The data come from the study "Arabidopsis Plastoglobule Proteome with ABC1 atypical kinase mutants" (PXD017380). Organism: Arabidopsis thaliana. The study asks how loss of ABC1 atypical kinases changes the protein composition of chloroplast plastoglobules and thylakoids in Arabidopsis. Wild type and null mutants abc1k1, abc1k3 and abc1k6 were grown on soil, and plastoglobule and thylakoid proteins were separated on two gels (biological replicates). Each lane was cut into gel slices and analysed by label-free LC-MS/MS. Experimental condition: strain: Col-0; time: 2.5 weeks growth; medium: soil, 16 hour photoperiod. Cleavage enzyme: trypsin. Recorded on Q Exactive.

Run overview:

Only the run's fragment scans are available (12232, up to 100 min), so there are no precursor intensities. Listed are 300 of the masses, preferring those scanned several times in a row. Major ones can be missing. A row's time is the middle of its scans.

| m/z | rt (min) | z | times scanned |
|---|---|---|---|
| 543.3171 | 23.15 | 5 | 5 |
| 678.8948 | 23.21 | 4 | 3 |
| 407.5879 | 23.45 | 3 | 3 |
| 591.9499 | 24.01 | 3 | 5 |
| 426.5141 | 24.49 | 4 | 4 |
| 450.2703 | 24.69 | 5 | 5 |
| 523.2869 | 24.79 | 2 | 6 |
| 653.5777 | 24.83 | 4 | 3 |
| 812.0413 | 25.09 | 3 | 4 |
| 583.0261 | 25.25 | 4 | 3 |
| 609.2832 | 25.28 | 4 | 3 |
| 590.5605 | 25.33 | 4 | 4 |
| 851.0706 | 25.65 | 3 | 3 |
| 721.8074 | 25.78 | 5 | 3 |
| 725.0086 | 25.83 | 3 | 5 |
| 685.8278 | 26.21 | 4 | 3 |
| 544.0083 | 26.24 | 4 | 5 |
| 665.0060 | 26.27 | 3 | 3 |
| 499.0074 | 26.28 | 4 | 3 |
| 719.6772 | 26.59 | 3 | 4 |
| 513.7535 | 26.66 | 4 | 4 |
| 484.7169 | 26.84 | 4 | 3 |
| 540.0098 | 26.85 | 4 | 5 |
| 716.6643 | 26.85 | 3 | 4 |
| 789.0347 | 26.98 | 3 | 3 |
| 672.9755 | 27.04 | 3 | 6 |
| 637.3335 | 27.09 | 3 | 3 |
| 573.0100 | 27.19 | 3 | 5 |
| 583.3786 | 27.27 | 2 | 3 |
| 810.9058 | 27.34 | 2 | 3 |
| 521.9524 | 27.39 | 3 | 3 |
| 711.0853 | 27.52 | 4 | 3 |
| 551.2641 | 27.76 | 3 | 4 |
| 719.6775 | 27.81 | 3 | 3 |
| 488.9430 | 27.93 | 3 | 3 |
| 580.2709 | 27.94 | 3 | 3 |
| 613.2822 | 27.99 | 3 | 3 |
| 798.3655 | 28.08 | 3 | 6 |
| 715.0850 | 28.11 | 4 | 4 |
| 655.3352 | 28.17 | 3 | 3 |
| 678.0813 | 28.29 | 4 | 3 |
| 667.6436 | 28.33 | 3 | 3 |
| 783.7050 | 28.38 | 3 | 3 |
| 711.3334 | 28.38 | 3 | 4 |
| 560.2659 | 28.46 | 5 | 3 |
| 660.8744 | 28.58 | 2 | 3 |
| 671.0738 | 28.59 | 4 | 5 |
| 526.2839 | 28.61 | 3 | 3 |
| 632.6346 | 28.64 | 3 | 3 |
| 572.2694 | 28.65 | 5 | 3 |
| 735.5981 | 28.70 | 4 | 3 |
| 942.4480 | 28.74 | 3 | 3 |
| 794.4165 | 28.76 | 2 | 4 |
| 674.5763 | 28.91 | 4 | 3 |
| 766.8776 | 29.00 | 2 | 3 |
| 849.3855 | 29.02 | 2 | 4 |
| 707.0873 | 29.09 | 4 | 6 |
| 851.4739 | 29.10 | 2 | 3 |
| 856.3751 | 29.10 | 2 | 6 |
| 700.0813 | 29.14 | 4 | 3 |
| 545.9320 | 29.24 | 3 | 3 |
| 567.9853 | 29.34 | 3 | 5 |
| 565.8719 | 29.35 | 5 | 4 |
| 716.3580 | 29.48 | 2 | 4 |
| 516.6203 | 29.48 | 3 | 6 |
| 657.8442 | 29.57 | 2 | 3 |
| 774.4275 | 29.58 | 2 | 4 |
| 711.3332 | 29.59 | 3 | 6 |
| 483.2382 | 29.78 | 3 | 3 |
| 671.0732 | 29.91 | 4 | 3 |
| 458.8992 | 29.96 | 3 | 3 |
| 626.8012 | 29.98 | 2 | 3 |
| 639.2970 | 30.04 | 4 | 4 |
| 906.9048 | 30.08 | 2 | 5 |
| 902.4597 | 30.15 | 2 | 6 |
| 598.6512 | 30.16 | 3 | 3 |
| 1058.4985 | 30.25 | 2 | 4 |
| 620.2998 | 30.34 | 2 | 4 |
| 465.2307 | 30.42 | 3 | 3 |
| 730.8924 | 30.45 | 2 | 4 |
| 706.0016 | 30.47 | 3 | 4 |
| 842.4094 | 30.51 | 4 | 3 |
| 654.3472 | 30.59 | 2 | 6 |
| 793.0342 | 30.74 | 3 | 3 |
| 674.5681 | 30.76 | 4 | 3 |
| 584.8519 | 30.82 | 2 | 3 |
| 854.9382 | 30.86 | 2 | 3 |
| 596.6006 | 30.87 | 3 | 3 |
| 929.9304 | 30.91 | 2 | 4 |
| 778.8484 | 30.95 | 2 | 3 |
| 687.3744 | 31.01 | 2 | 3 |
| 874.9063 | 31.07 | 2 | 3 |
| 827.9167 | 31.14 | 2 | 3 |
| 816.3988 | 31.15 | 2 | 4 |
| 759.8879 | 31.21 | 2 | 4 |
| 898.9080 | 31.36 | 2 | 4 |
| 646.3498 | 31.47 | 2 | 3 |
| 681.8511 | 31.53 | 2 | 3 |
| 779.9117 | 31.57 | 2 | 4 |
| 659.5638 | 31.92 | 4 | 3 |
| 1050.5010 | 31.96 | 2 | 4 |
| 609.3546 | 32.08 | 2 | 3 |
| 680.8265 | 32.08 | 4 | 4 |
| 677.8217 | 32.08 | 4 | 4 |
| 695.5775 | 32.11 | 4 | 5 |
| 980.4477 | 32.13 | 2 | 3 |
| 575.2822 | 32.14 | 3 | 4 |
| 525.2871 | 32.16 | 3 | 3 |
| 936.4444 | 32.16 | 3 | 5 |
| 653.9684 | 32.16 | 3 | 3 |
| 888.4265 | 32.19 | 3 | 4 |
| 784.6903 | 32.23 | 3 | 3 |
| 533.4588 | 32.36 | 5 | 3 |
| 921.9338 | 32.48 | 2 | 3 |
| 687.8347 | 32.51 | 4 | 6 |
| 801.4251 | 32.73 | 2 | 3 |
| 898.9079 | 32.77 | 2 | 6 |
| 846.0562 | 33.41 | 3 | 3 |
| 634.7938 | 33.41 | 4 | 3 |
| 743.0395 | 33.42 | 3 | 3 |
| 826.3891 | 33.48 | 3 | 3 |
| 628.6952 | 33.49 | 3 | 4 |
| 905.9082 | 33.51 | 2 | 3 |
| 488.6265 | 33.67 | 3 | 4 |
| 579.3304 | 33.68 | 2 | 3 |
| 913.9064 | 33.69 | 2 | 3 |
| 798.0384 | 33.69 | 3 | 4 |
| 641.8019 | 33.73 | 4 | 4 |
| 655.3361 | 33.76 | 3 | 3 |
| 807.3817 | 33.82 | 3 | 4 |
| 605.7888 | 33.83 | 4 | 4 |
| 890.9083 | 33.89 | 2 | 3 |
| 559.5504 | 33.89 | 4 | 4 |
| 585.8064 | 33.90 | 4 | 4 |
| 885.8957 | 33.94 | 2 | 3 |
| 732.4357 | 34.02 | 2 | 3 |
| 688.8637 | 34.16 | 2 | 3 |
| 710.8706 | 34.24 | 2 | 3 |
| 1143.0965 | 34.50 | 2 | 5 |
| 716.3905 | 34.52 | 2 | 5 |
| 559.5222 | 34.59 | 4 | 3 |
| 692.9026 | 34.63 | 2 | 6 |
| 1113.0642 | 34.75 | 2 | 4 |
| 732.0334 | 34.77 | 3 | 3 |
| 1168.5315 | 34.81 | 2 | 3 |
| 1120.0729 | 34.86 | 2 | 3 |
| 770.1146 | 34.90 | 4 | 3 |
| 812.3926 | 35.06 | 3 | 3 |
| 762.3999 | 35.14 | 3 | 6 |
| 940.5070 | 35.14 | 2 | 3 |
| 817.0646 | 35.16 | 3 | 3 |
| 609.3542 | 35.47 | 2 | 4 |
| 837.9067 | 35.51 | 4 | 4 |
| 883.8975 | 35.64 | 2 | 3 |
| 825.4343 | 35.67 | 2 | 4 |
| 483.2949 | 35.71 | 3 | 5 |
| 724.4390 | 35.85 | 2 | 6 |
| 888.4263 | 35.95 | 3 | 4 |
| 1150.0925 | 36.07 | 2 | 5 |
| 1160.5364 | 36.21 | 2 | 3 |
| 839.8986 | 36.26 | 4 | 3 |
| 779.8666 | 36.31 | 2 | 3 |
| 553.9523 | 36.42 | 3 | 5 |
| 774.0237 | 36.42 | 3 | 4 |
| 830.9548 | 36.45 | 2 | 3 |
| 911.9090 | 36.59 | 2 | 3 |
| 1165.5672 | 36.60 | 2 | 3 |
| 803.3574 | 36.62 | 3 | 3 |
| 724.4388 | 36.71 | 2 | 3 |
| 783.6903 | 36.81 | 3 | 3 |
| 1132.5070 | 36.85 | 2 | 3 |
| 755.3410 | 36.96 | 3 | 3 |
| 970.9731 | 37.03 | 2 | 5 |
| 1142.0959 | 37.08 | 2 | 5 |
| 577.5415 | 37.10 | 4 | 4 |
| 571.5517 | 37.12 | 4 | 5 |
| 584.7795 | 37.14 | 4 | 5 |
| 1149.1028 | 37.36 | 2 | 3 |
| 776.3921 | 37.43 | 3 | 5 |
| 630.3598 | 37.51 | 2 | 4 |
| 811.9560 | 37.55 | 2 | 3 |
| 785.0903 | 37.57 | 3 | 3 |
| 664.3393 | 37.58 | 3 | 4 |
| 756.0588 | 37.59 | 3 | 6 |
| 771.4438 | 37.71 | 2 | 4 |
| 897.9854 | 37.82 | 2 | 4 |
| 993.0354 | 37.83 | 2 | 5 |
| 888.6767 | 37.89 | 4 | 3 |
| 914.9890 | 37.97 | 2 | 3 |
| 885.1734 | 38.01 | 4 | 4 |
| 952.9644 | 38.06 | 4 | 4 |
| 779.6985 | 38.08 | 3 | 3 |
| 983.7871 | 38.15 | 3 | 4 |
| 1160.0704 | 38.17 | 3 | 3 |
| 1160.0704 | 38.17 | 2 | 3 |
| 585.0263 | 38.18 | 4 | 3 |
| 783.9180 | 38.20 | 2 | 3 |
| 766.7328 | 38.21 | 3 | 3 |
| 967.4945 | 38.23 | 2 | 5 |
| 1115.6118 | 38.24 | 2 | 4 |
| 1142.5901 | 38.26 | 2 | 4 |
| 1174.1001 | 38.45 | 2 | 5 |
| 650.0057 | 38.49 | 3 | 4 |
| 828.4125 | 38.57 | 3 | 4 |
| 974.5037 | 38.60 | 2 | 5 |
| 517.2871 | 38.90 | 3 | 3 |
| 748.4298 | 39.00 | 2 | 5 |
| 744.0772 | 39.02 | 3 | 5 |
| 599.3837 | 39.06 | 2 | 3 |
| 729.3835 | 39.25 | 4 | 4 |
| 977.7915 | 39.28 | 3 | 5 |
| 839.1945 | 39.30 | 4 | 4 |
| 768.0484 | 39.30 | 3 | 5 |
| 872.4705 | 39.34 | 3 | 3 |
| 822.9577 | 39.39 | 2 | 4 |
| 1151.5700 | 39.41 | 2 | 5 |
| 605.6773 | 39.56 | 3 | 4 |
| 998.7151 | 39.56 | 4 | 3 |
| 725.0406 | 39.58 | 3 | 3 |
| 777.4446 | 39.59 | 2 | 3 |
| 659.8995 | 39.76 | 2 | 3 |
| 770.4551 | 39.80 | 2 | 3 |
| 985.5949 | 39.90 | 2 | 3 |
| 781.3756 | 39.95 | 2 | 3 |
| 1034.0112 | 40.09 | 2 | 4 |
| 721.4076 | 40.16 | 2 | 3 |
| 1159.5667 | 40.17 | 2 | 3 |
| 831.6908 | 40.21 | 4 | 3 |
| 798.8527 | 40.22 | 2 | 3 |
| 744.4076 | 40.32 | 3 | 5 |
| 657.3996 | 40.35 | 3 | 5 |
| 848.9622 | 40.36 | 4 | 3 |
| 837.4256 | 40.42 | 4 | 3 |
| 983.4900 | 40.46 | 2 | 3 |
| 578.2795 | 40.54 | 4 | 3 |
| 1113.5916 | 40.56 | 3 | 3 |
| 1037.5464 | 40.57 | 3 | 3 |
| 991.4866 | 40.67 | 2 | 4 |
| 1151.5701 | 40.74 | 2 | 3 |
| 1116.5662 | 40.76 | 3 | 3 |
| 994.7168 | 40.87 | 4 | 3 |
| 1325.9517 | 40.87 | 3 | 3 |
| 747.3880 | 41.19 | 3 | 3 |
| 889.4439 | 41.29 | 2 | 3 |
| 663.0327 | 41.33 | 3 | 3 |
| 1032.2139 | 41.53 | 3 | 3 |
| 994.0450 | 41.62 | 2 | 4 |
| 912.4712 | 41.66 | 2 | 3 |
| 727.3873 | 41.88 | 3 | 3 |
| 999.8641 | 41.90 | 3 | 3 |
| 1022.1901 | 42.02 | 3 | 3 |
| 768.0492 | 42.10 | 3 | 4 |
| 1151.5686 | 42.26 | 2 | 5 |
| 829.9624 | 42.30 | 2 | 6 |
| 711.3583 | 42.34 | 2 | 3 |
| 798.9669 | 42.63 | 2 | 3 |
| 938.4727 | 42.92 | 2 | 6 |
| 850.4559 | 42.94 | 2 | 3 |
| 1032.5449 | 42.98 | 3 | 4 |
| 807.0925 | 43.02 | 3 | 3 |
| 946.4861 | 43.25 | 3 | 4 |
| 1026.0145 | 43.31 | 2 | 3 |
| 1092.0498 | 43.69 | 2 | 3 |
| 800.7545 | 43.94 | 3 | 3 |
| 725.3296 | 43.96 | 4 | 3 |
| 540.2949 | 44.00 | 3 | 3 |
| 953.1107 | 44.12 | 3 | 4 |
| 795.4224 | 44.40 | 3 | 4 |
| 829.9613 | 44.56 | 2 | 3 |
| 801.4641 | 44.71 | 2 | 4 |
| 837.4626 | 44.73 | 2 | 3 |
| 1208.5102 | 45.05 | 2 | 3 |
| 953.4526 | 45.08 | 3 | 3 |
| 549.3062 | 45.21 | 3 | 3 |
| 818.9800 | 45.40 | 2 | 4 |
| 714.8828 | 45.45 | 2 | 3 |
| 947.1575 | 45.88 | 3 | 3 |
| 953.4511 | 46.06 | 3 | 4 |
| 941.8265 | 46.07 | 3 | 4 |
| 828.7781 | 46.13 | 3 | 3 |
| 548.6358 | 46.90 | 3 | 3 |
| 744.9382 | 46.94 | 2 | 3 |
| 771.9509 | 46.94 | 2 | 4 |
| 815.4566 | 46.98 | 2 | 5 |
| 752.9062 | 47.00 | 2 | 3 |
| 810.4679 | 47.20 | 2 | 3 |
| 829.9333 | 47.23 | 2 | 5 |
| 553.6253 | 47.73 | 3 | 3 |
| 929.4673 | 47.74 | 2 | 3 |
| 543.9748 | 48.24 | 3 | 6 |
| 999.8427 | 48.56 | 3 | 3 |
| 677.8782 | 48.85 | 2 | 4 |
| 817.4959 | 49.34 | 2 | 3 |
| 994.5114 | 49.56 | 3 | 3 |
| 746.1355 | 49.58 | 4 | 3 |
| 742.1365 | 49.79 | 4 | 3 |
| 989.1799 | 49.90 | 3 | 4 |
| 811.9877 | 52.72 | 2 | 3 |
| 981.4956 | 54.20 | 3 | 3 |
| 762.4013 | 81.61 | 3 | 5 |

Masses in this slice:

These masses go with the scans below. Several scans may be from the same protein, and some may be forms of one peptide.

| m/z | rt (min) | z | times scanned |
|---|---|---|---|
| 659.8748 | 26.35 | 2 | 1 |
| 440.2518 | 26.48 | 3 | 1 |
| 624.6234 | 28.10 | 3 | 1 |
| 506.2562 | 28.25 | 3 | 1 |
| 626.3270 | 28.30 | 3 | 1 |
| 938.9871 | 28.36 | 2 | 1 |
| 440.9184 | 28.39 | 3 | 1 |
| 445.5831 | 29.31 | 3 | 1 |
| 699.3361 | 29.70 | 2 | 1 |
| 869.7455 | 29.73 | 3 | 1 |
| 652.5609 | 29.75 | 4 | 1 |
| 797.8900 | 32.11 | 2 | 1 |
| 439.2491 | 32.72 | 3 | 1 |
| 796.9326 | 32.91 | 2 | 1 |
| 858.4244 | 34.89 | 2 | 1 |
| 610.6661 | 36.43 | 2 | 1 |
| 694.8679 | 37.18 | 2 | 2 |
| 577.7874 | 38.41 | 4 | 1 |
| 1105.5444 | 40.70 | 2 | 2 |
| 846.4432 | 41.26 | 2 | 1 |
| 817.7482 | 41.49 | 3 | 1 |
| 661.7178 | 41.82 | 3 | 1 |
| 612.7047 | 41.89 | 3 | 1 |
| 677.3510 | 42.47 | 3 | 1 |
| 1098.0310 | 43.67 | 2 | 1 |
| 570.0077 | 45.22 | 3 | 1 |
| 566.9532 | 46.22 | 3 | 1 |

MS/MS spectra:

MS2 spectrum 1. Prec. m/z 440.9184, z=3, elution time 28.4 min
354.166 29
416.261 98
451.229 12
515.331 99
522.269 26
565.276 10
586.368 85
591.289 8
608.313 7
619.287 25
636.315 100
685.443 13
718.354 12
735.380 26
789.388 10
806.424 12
Likeliest peptide: APGGAPANVAVGIAR, 0.90
What each peak is: y4 = 416.261; b6 = 451.229; y5 = 515.331; b7 = 522.269; y6 = 586.368; a8 = 608.313; b8-NH3 = 619.287; b8 = 636.315; y7 = 685.443; b9-NH3 = 718.354; b9 = 735.380; b10-NH3 = 789.388; b10 = 806.424

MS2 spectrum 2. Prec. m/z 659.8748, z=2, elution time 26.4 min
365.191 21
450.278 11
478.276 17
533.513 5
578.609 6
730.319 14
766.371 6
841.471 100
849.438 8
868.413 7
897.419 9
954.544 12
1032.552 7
Likeliest peptide: IGGHLPGVHYIR, 0.60
What each peak is: b4 = 365.191; b5 = 478.276; y7 = 841.471; y8 = 954.544

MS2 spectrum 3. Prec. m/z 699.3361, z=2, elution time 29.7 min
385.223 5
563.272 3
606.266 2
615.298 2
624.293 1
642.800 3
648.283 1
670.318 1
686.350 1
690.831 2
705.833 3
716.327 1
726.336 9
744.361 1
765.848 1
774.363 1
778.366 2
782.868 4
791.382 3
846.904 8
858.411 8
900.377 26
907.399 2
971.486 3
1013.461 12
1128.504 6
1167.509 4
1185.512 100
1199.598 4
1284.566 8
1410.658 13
Likeliest peptide: LVGDIC[Propionamide]YEEASK, 0.90
What each peak is: y5 = 563.272; y11(2+) = 642.800; precursor-NH3(2+) = 690.831; y6 = 726.336; y7 = 900.377; y8 = 1013.461; y9 = 1128.504; y10-H2O = 1167.509; y10 = 1185.512; y11 = 1284.566

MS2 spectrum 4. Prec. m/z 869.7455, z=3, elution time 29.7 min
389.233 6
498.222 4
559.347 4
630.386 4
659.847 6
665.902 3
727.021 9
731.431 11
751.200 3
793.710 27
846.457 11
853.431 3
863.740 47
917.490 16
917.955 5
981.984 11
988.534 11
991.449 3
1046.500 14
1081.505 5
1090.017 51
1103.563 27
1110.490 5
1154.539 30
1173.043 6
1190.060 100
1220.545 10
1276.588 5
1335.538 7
Likeliest peptide: EVAESEEEKEESKDAADTAGLLEK, 0.99
What each peak is: b5-H2O = 498.222; y5 = 559.347; y6 = 630.386; y13(2+) = 659.847; y7 = 731.431; y22(3+) = 793.710; y8 = 846.457; precursor-H2O(3+) = 863.740; y9 = 917.490; y18(2+) = 981.984; y10 = 988.534; y19(2+) = 1046.500; y20-NH3(2+) = 1081.505; y20(2+) = 1090.017; y11 = 1103.563; y21(2+) = 1154.539; y22(2+) = 1190.060

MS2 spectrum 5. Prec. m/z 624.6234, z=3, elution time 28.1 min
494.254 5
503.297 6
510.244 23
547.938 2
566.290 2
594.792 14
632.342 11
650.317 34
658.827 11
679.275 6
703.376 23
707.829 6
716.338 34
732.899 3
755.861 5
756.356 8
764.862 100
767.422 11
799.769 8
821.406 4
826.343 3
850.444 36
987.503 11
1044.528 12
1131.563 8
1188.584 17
Likeliest peptide: DDLPDQGSGHFAETVQR, 0.99
What each peak is: y8(2+) = 494.254; y4 = 503.297; y14(3+) = 510.244; y15(3+) = 547.938; y10(2+) = 566.290; y11(2+) = 594.792; y5 = 632.342; y12-NH3(2+) = 650.317; y12(2+) = 658.827; y6 = 703.376; y13-NH3(2+) = 707.829; y13(2+) = 716.338; y14-H2O(2+) = 755.861; y14-NH3(2+) = 756.356; y14(2+) = 764.862; y15(2+) = 821.406; y7 = 850.444; y8 = 987.503; y9 = 1044.528; y10 = 1131.563; y11 = 1188.584

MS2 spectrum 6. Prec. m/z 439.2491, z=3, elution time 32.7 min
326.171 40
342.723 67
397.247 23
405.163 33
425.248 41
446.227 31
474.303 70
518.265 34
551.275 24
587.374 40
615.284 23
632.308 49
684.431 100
Likeliest peptide: M[Oxidation]KELNPLDVLK, 0.90
What each peak is: internal PLD = 326.171; y6(2+) = 342.723; b4 = 518.265; y5 = 587.374; b5-NH3 = 615.284; b5 = 632.308; y6 = 684.431

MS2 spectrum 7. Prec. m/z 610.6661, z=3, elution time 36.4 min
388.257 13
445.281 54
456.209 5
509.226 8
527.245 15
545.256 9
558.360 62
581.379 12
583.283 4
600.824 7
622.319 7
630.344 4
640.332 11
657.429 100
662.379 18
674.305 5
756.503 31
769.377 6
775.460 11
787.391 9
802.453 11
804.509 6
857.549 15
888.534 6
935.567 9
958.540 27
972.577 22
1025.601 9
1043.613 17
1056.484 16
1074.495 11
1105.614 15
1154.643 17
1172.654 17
Likeliest peptide: LADGSTIEADTVVIGIGAK, 0.99
What each peak is: y4 = 388.257; y5 = 445.281; b6-H2O = 527.245; b6 = 545.256; y6 = 558.360; b7-H2O = 640.332; y7 = 657.429; y8 = 756.503; b8-H2O = 769.377; b8 = 787.391; y9 = 857.549; y10 = 972.577; y11-H2O = 1025.601; y11 = 1043.613; b11-H2O = 1056.484; b11 = 1074.495; y12-H2O = 1154.643; y12 = 1172.654

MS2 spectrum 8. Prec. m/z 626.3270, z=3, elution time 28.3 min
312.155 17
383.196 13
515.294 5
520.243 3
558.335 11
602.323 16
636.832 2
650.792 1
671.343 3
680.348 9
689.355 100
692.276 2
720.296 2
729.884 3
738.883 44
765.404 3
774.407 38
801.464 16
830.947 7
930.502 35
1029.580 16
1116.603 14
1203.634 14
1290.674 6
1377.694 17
Likeliest peptide: ESLAVSSSSVEDKGNVLR, 0.99
What each peak is: b3-H2O = 312.155; b4-H2O = 383.196; y9(2+) = 515.294; y5 = 558.335; y11(2+) = 602.323; y12-H2O(2+) = 636.832; y13-H2O(2+) = 680.348; y13(2+) = 689.355; y14-H2O(2+) = 729.884; y14(2+) = 738.883; y15-H2O(2+) = 765.404; y15(2+) = 774.407; y7 = 801.464; y16(2+) = 830.947; y8 = 930.502; y9 = 1029.580; y10 = 1116.603; y11 = 1203.634; y12 = 1290.674; y13 = 1377.694

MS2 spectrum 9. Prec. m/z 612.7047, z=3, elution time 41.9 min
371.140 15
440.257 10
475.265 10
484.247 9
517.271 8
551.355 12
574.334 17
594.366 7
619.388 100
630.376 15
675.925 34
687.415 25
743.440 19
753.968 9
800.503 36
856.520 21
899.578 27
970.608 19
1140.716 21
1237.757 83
Likeliest peptide: ESIGVIPGLAVILVGDRK, 0.99
What each peak is: y4 = 475.265; internal PGLAVI = 551.355; y5 = 574.334; y12(2+) = 619.388; y13(2+) = 675.925; y6 = 687.415; y7 = 800.503; y8 = 899.578; y9 = 970.608; y11 = 1140.716

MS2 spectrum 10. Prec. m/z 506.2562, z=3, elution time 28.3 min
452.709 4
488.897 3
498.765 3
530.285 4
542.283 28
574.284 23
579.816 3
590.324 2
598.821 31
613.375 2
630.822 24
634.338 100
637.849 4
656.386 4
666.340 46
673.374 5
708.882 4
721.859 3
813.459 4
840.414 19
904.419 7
Likeliest peptide: GQAISRPPAWM[Oxidation]MR, 0.55 or GQAISRPPAWMM[Oxidation]R, 0.35
What each peak is (best match): y7(2+) = 452.709; y9-CH4SO(2+) = 542.283; y9(2+) = 574.284; y10-CH4SO(2+) = 598.821; y10(2+) = 630.822; y11-CH4SO(2+) = 634.338; y11(2+) = 666.340; y12-NH3(2+) = 721.859; y7-CH4SO = 840.414; y7 = 904.419

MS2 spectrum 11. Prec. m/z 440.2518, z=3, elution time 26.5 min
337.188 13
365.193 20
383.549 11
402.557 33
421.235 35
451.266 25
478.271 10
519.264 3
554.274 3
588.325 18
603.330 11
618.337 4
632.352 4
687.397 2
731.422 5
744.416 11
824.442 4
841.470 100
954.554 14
Likeliest peptide: IGGHLPGVHYIR, 0.99
What each peak is: b4 = 365.193; y10(3+) = 383.549; y11(3+) = 402.557; y7(2+) = 421.235; y3 = 451.266; b5 = 478.271; internal PGVHY = 554.274; y4 = 588.325; y11(2+) = 603.330; b7 = 632.352; y5 = 687.397; b8 = 731.422; y6 = 744.416; y7-NH3 = 824.442; y7 = 841.470; y8 = 954.554

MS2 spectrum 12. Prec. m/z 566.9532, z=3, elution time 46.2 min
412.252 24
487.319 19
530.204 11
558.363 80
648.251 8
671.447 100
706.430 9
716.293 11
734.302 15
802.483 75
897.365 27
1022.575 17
Likeliest peptide: VGEDEFGYMLANILK, 0.99
What each peak is: y5 = 558.363; y6 = 671.447; b7-H2O = 716.293; b7 = 734.302; y7 = 802.483; b8 = 897.365; y9 = 1022.575

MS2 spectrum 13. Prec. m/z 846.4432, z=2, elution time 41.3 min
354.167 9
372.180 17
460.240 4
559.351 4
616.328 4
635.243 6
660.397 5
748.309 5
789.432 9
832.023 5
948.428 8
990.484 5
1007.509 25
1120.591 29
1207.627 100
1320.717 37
Likeliest peptide: EEILSIW[Dioxidation]ETADIIK, 0.90
What each peak is: b3-H2O = 354.167; b3 = 372.180; y5 = 559.351; y6 = 660.397; y7 = 789.432; y8-NH3 = 990.484; y8 = 1007.509; y9 = 1120.591; y10 = 1207.627; y11 = 1320.717

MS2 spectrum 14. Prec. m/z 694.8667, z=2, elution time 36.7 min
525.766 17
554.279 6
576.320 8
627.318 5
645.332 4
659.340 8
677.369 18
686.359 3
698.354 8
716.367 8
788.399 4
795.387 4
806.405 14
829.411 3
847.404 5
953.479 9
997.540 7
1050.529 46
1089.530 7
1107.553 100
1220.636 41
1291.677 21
Likeliest peptide: PAIGPFETLAMNK, 0.99
What each peak is: y9(2+) = 525.766; y10(2+) = 554.279; y5 = 576.320; internal PFETLA = 659.340; y6 = 677.369; precursor-NH3(2+) = 686.359; y7-H2O = 788.399; y7 = 806.405; y8 = 953.479; b10 = 997.540; y9 = 1050.529; y10-H2O = 1089.530; y10 = 1107.553; y11 = 1220.636; y12 = 1291.677

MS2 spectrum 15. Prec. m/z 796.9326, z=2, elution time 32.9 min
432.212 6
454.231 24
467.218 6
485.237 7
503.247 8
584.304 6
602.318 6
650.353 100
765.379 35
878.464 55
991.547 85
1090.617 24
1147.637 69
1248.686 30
Likeliest peptide: VASSTGVILDPVYSGK, 0.99
What each peak is: y4 = 454.231; b6-H2O = 485.237; b6 = 503.247; b7-H2O = 584.304; b7 = 602.318; y6 = 650.353; y7 = 765.379; y8 = 878.464; y9 = 991.547; y10 = 1090.617; y11 = 1147.637; y12 = 1248.686

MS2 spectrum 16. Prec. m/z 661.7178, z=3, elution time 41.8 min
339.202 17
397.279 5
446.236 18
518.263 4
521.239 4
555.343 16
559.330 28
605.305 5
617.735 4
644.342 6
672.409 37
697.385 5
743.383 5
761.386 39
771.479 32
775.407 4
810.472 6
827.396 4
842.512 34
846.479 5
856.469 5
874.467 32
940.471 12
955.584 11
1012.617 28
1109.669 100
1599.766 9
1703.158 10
Likeliest peptide: M[Oxidation]KESIGVIPGLAVILVGDR, 0.99
What each peak is: internal PGLA = 339.202; internal LAVI = 397.279; y4 = 446.236; y11(2+) = 555.343; y5 = 559.330; b5 = 605.305; y6 = 672.409; b7-CH4SO = 697.385; b7-H2O = 743.383; b7 = 761.386; y7 = 771.479; b16-NH3(2+) = 810.472; y8 = 842.512; a8 = 846.479; b8-H2O = 856.469; b8 = 874.467; y9 = 955.584; y10 = 1012.617; y11 = 1109.669

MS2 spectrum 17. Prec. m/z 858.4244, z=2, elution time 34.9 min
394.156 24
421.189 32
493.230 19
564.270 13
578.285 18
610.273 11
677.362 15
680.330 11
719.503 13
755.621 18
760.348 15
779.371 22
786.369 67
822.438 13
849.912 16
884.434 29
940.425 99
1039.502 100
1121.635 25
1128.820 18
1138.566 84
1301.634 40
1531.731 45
Likeliest peptide: AITEYVVYQVEHGAH, 0.90
What each peak is: y4 = 421.189; internal TEYV = 493.230; b5 = 578.285; b6 = 677.362; y7-NH3 = 760.348; precursor-NH3(2+) = 849.912; y8 = 940.425; y9 = 1039.502; y10 = 1138.566; y11 = 1301.634; y13 = 1531.731

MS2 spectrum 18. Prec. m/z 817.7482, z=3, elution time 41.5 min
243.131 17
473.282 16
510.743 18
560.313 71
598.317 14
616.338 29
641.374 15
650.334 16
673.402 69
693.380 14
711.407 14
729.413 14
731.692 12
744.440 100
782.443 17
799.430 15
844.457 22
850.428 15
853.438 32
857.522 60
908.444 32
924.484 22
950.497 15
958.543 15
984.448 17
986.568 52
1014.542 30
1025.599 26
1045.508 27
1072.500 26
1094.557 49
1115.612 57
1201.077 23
Likeliest peptide: IKEWEVEMYQEELAISQGIR, 0.90
What each peak is: y4 = 473.282; y5 = 560.313; y6 = 673.402; y7 = 744.440; y8 = 857.522; y9 = 986.568; b8 = 1045.508; y10 = 1115.612

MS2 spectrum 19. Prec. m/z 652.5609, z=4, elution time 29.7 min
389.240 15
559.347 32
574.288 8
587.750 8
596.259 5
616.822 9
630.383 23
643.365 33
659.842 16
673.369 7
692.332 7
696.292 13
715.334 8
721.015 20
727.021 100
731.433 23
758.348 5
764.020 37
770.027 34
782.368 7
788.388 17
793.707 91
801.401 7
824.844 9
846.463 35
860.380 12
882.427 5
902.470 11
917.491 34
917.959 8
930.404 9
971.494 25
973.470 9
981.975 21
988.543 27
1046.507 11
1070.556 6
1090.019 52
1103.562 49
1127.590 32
Same neutral mass as scan 4, in a different charge state and at about the same time. Recurring here: scan 4's y9, y10, y11, y13(2+), y18(2+), y19(2+), y20(2+) and y22(3+).
Likeliest peptide: EVAESEEEKEESKDAADTAGLLEK, 0.99
What each peak is: y3 = 389.240; y5 = 559.347; y6 = 630.383; y13(2+) = 659.842; y20(3+) = 727.021; y7 = 731.433; y21(3+) = 770.027; y22(3+) = 793.707; y8 = 846.463; y9 = 917.491; b17-NH3(2+) = 930.404; y10-NH3 = 971.494; y18-NH3(2+) = 973.470; y18(2+) = 981.975; y10 = 988.543; y19(2+) = 1046.507; y20(2+) = 1090.019; y11 = 1103.562

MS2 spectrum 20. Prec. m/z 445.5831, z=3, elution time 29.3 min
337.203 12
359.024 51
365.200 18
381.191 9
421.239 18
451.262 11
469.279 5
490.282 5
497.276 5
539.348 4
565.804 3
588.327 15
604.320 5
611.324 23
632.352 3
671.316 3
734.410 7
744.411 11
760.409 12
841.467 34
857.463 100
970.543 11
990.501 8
Likeliest peptide: IGGHLP[Oxidation]GVHYIR, 0.50 or IGGHLPGVH[Oxidation]YIR, 0.15 or IGGH[Oxidation]LPGVHYIR, 0.05
What each peak is (best match): b4 = 365.200; y3 = 451.262; y4 = 588.327; y11(2+) = 611.324; y6 = 744.411; y7 = 857.463; y8 = 970.543

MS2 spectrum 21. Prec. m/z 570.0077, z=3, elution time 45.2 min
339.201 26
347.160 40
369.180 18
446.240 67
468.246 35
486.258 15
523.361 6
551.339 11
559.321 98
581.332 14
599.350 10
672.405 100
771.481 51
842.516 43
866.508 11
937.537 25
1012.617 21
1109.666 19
Against scan 9, the neutral mass is about 128.09 Da lighter. Moved by the same mass: that scan's y5 to 446.240 (y4 here), y6 to 559.321 (y5 here), y7 to 672.405 (y6 here), y8 to 771.481 (y7 here), y9 to 842.516 (y8 here).
Likeliest peptide: ESIGVIPGLAVILVGDR, 0.99
What each peak is: y3 = 347.160; b4-H2O = 369.180; y4 = 446.240; b5-H2O = 468.246; b5 = 486.258; y5 = 559.321; b6-H2O = 581.332; b6 = 599.350; y6 = 672.405; y7 = 771.481; y8 = 842.516; b9 = 866.508; b10 = 937.537; y10 = 1012.617; y11 = 1109.666

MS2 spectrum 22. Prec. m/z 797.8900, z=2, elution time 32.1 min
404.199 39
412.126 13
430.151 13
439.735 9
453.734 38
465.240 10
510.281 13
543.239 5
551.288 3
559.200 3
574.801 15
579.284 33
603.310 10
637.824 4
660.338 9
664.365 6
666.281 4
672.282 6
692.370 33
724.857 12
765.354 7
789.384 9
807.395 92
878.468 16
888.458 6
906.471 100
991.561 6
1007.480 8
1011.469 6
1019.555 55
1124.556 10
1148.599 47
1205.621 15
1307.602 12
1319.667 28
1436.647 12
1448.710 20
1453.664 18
Likeliest peptide: unidentified

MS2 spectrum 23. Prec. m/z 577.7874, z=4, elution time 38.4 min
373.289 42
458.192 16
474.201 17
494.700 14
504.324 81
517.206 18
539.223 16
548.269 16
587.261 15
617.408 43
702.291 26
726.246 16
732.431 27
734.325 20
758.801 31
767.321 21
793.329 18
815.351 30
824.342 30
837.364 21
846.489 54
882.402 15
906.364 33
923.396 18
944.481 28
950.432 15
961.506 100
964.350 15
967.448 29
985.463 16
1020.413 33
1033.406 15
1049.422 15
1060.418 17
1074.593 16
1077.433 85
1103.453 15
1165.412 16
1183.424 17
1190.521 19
Likeliest peptide: no reliable match

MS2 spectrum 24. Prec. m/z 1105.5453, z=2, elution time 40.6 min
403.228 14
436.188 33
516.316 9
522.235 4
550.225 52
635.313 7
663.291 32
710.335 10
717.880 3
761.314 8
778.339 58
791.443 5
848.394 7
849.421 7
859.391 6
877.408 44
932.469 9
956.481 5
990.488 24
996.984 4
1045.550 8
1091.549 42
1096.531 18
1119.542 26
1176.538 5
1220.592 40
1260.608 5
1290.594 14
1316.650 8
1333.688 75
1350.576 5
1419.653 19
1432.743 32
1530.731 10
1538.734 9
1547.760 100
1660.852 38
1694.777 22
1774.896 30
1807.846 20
Likeliest peptide: no confident match

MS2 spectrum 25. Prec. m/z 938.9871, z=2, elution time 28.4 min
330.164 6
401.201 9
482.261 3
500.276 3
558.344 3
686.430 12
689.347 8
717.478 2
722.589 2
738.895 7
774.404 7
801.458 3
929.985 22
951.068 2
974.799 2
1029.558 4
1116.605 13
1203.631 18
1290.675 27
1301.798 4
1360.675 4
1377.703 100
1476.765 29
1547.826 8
The same neutral mass as scan 8, in a different charge state and at about the same time. Recurring here: that scan's y9, y10, y11, y12, y13, y13(2+), y14(2+) and y15(2+).
Likeliest peptide: ESLAVSSSSVEDKGNVLR, 0.99
What each peak is: b3 = 330.164; b4 = 401.201; b5-H2O = 482.261; b5 = 500.276; y5 = 558.344; y6 = 686.430; y13(2+) = 689.347; y14(2+) = 738.895; y15(2+) = 774.404; y7 = 801.458; precursor-H2O(2+) = 929.985; y9 = 1029.558; y10 = 1116.605; y11 = 1203.631; y12 = 1290.675; y13-NH3 = 1360.675; y13 = 1377.703; y14 = 1476.765; y15 = 1547.826

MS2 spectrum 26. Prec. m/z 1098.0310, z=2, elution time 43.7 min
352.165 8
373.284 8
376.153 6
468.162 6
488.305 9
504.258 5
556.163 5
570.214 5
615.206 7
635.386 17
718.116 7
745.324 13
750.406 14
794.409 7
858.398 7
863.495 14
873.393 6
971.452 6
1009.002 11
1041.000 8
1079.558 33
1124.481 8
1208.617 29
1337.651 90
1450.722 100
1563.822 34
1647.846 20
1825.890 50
Likeliest peptide: NPSADM[Oxidation]LLEESELDFDLIK, 0.99
What each peak is: b4-H2O = 352.165; y3 = 373.284; internal DM[Oxidation]L = 376.153; y4 = 488.305; b6-NH3 = 615.206; y5 = 635.386; b7 = 745.324; y6 = 750.406; b8-CH4SO = 794.409; b8 = 858.398; y7 = 863.495; y18-CH4SO(2+) = 1009.002; y18(2+) = 1041.000; y9 = 1079.558; y10 = 1208.617; y11 = 1337.651; y12 = 1450.722; y13 = 1563.822; y15 = 1825.890

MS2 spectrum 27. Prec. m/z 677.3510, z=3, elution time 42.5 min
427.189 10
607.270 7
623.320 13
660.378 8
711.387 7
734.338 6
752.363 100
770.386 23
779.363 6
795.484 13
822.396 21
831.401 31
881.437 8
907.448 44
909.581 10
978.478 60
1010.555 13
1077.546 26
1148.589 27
Likeliest peptide: GVLVGTPEEAVAHFFETAR, 0.90
What each peak is: y5 = 623.320; y13(2+) = 752.363; y6 = 770.386; y15-H2O(2+) = 822.396; y15(2+) = 831.401; y7 = 907.448; y8 = 978.478; y9 = 1077.546; y10 = 1148.589

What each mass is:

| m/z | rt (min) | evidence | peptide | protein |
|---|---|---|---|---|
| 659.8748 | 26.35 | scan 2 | IGGHLPGVHYIR (uncertain) | MDAR5, if the peptide is right |
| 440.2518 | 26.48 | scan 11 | IGGHLPGVHYIR | MDAR5 |
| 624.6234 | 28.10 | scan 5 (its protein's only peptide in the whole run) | DDLPDQGSGHFAETVQR | LIP1 (rests on one peptide) |
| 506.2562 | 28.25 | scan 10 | GQAISRPPAWM[Oxidation]MR (site uncertain) | HEME1 |
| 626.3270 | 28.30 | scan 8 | ESLAVSSSSVEDKGNVLR | IGPS |
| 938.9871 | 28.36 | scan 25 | ESLAVSSSSVEDKGNVLR | IGPS |
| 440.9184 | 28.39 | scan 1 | APGGAPANVAVGIAR | At1g66430 |
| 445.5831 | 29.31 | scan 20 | IGGHLP[Oxidation]GVHYIR (only a guess) | MDAR5, if the peptide is right |
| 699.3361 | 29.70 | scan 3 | LVGDIC[Propionamide]YEEASK | FOLD4 |
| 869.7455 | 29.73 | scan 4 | EVAESEEEKEESKDAADTAGLLEK | RANBP1A |
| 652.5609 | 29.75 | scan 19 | EVAESEEEKEESKDAADTAGLLEK | RANBP1A |
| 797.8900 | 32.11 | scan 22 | not assigned | - |
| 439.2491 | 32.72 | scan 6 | M[Oxidation]KELNPLDVLK | IGPS |
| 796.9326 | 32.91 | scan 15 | VASSTGVILDPVYSGK | DCD |
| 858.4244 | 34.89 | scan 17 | AITEYVVYQVEHGAH | HEME1 |
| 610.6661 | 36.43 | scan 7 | LADGSTIEADTVVIGIGAK | MDAR5 |
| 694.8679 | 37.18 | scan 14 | PAIGPFETLAMNK | MDAR5 |
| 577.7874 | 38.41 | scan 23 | not assigned | - |
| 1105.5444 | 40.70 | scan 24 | not assigned | - |
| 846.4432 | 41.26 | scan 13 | EEILSIW[Dioxidation]ETADIIK | At1g66430 |
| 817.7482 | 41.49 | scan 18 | IKEWEVEMYQEELAISQGIR | IGPS |
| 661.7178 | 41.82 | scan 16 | M[Oxidation]KESIGVIPGLAVILVGDR | FOLD4 |
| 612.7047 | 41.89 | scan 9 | ESIGVIPGLAVILVGDRK | FOLD4 |
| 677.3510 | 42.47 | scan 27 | GVLVGTPEEAVAHFFETAR | HEME1 |
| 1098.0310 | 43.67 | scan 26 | NPSADM[Oxidation]LLEESELDFDLIK | At1g66430 |
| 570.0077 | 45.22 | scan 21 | ESIGVIPGLAVILVGDR | FOLD4 |
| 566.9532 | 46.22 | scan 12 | VGEDEFGYMLANILK | At1g66430 |

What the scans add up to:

- Scans 1, 12, 13 and 26: 4 peptides of Probable fructokinase-6, chloroplastic (At1g66430, Q9C524). These scans cover residues 94-108, 119-133, 170-188 and 242-255 of its 384 residues.
- Scans 3, 9, 16 and 21: 4 peptides of Bifunctional protein FolD 4, chloroplastic (FOLD4, O65271). These scans cover residues 92-111 and 314-325 of its 360 residues.
- Scans 6, 8, 18 and 25: 3 peptides of Indole-3-glycerol phosphate synthase, chloroplastic (IGPS, P49572). These scans cover residues 60-97 and 144-154 of its 402 residues.
- Scans 7, 11 and 14: 3 peptides of Monodehydroascorbate reductase, chloroplastic/mitochondrial (MDAR5, P92947). These scans cover residues 190-201 and 297-328 of its 493 residues. Scans 2 and 20 may belong here too.
- Scans 10, 17 and 27: 3 peptides of Uroporphyrinogen decarboxylase 1, chloroplastic (HEME1, Q93ZB6). These scans cover residues 68-80, 240-254 and 377-395 of its 418 residues.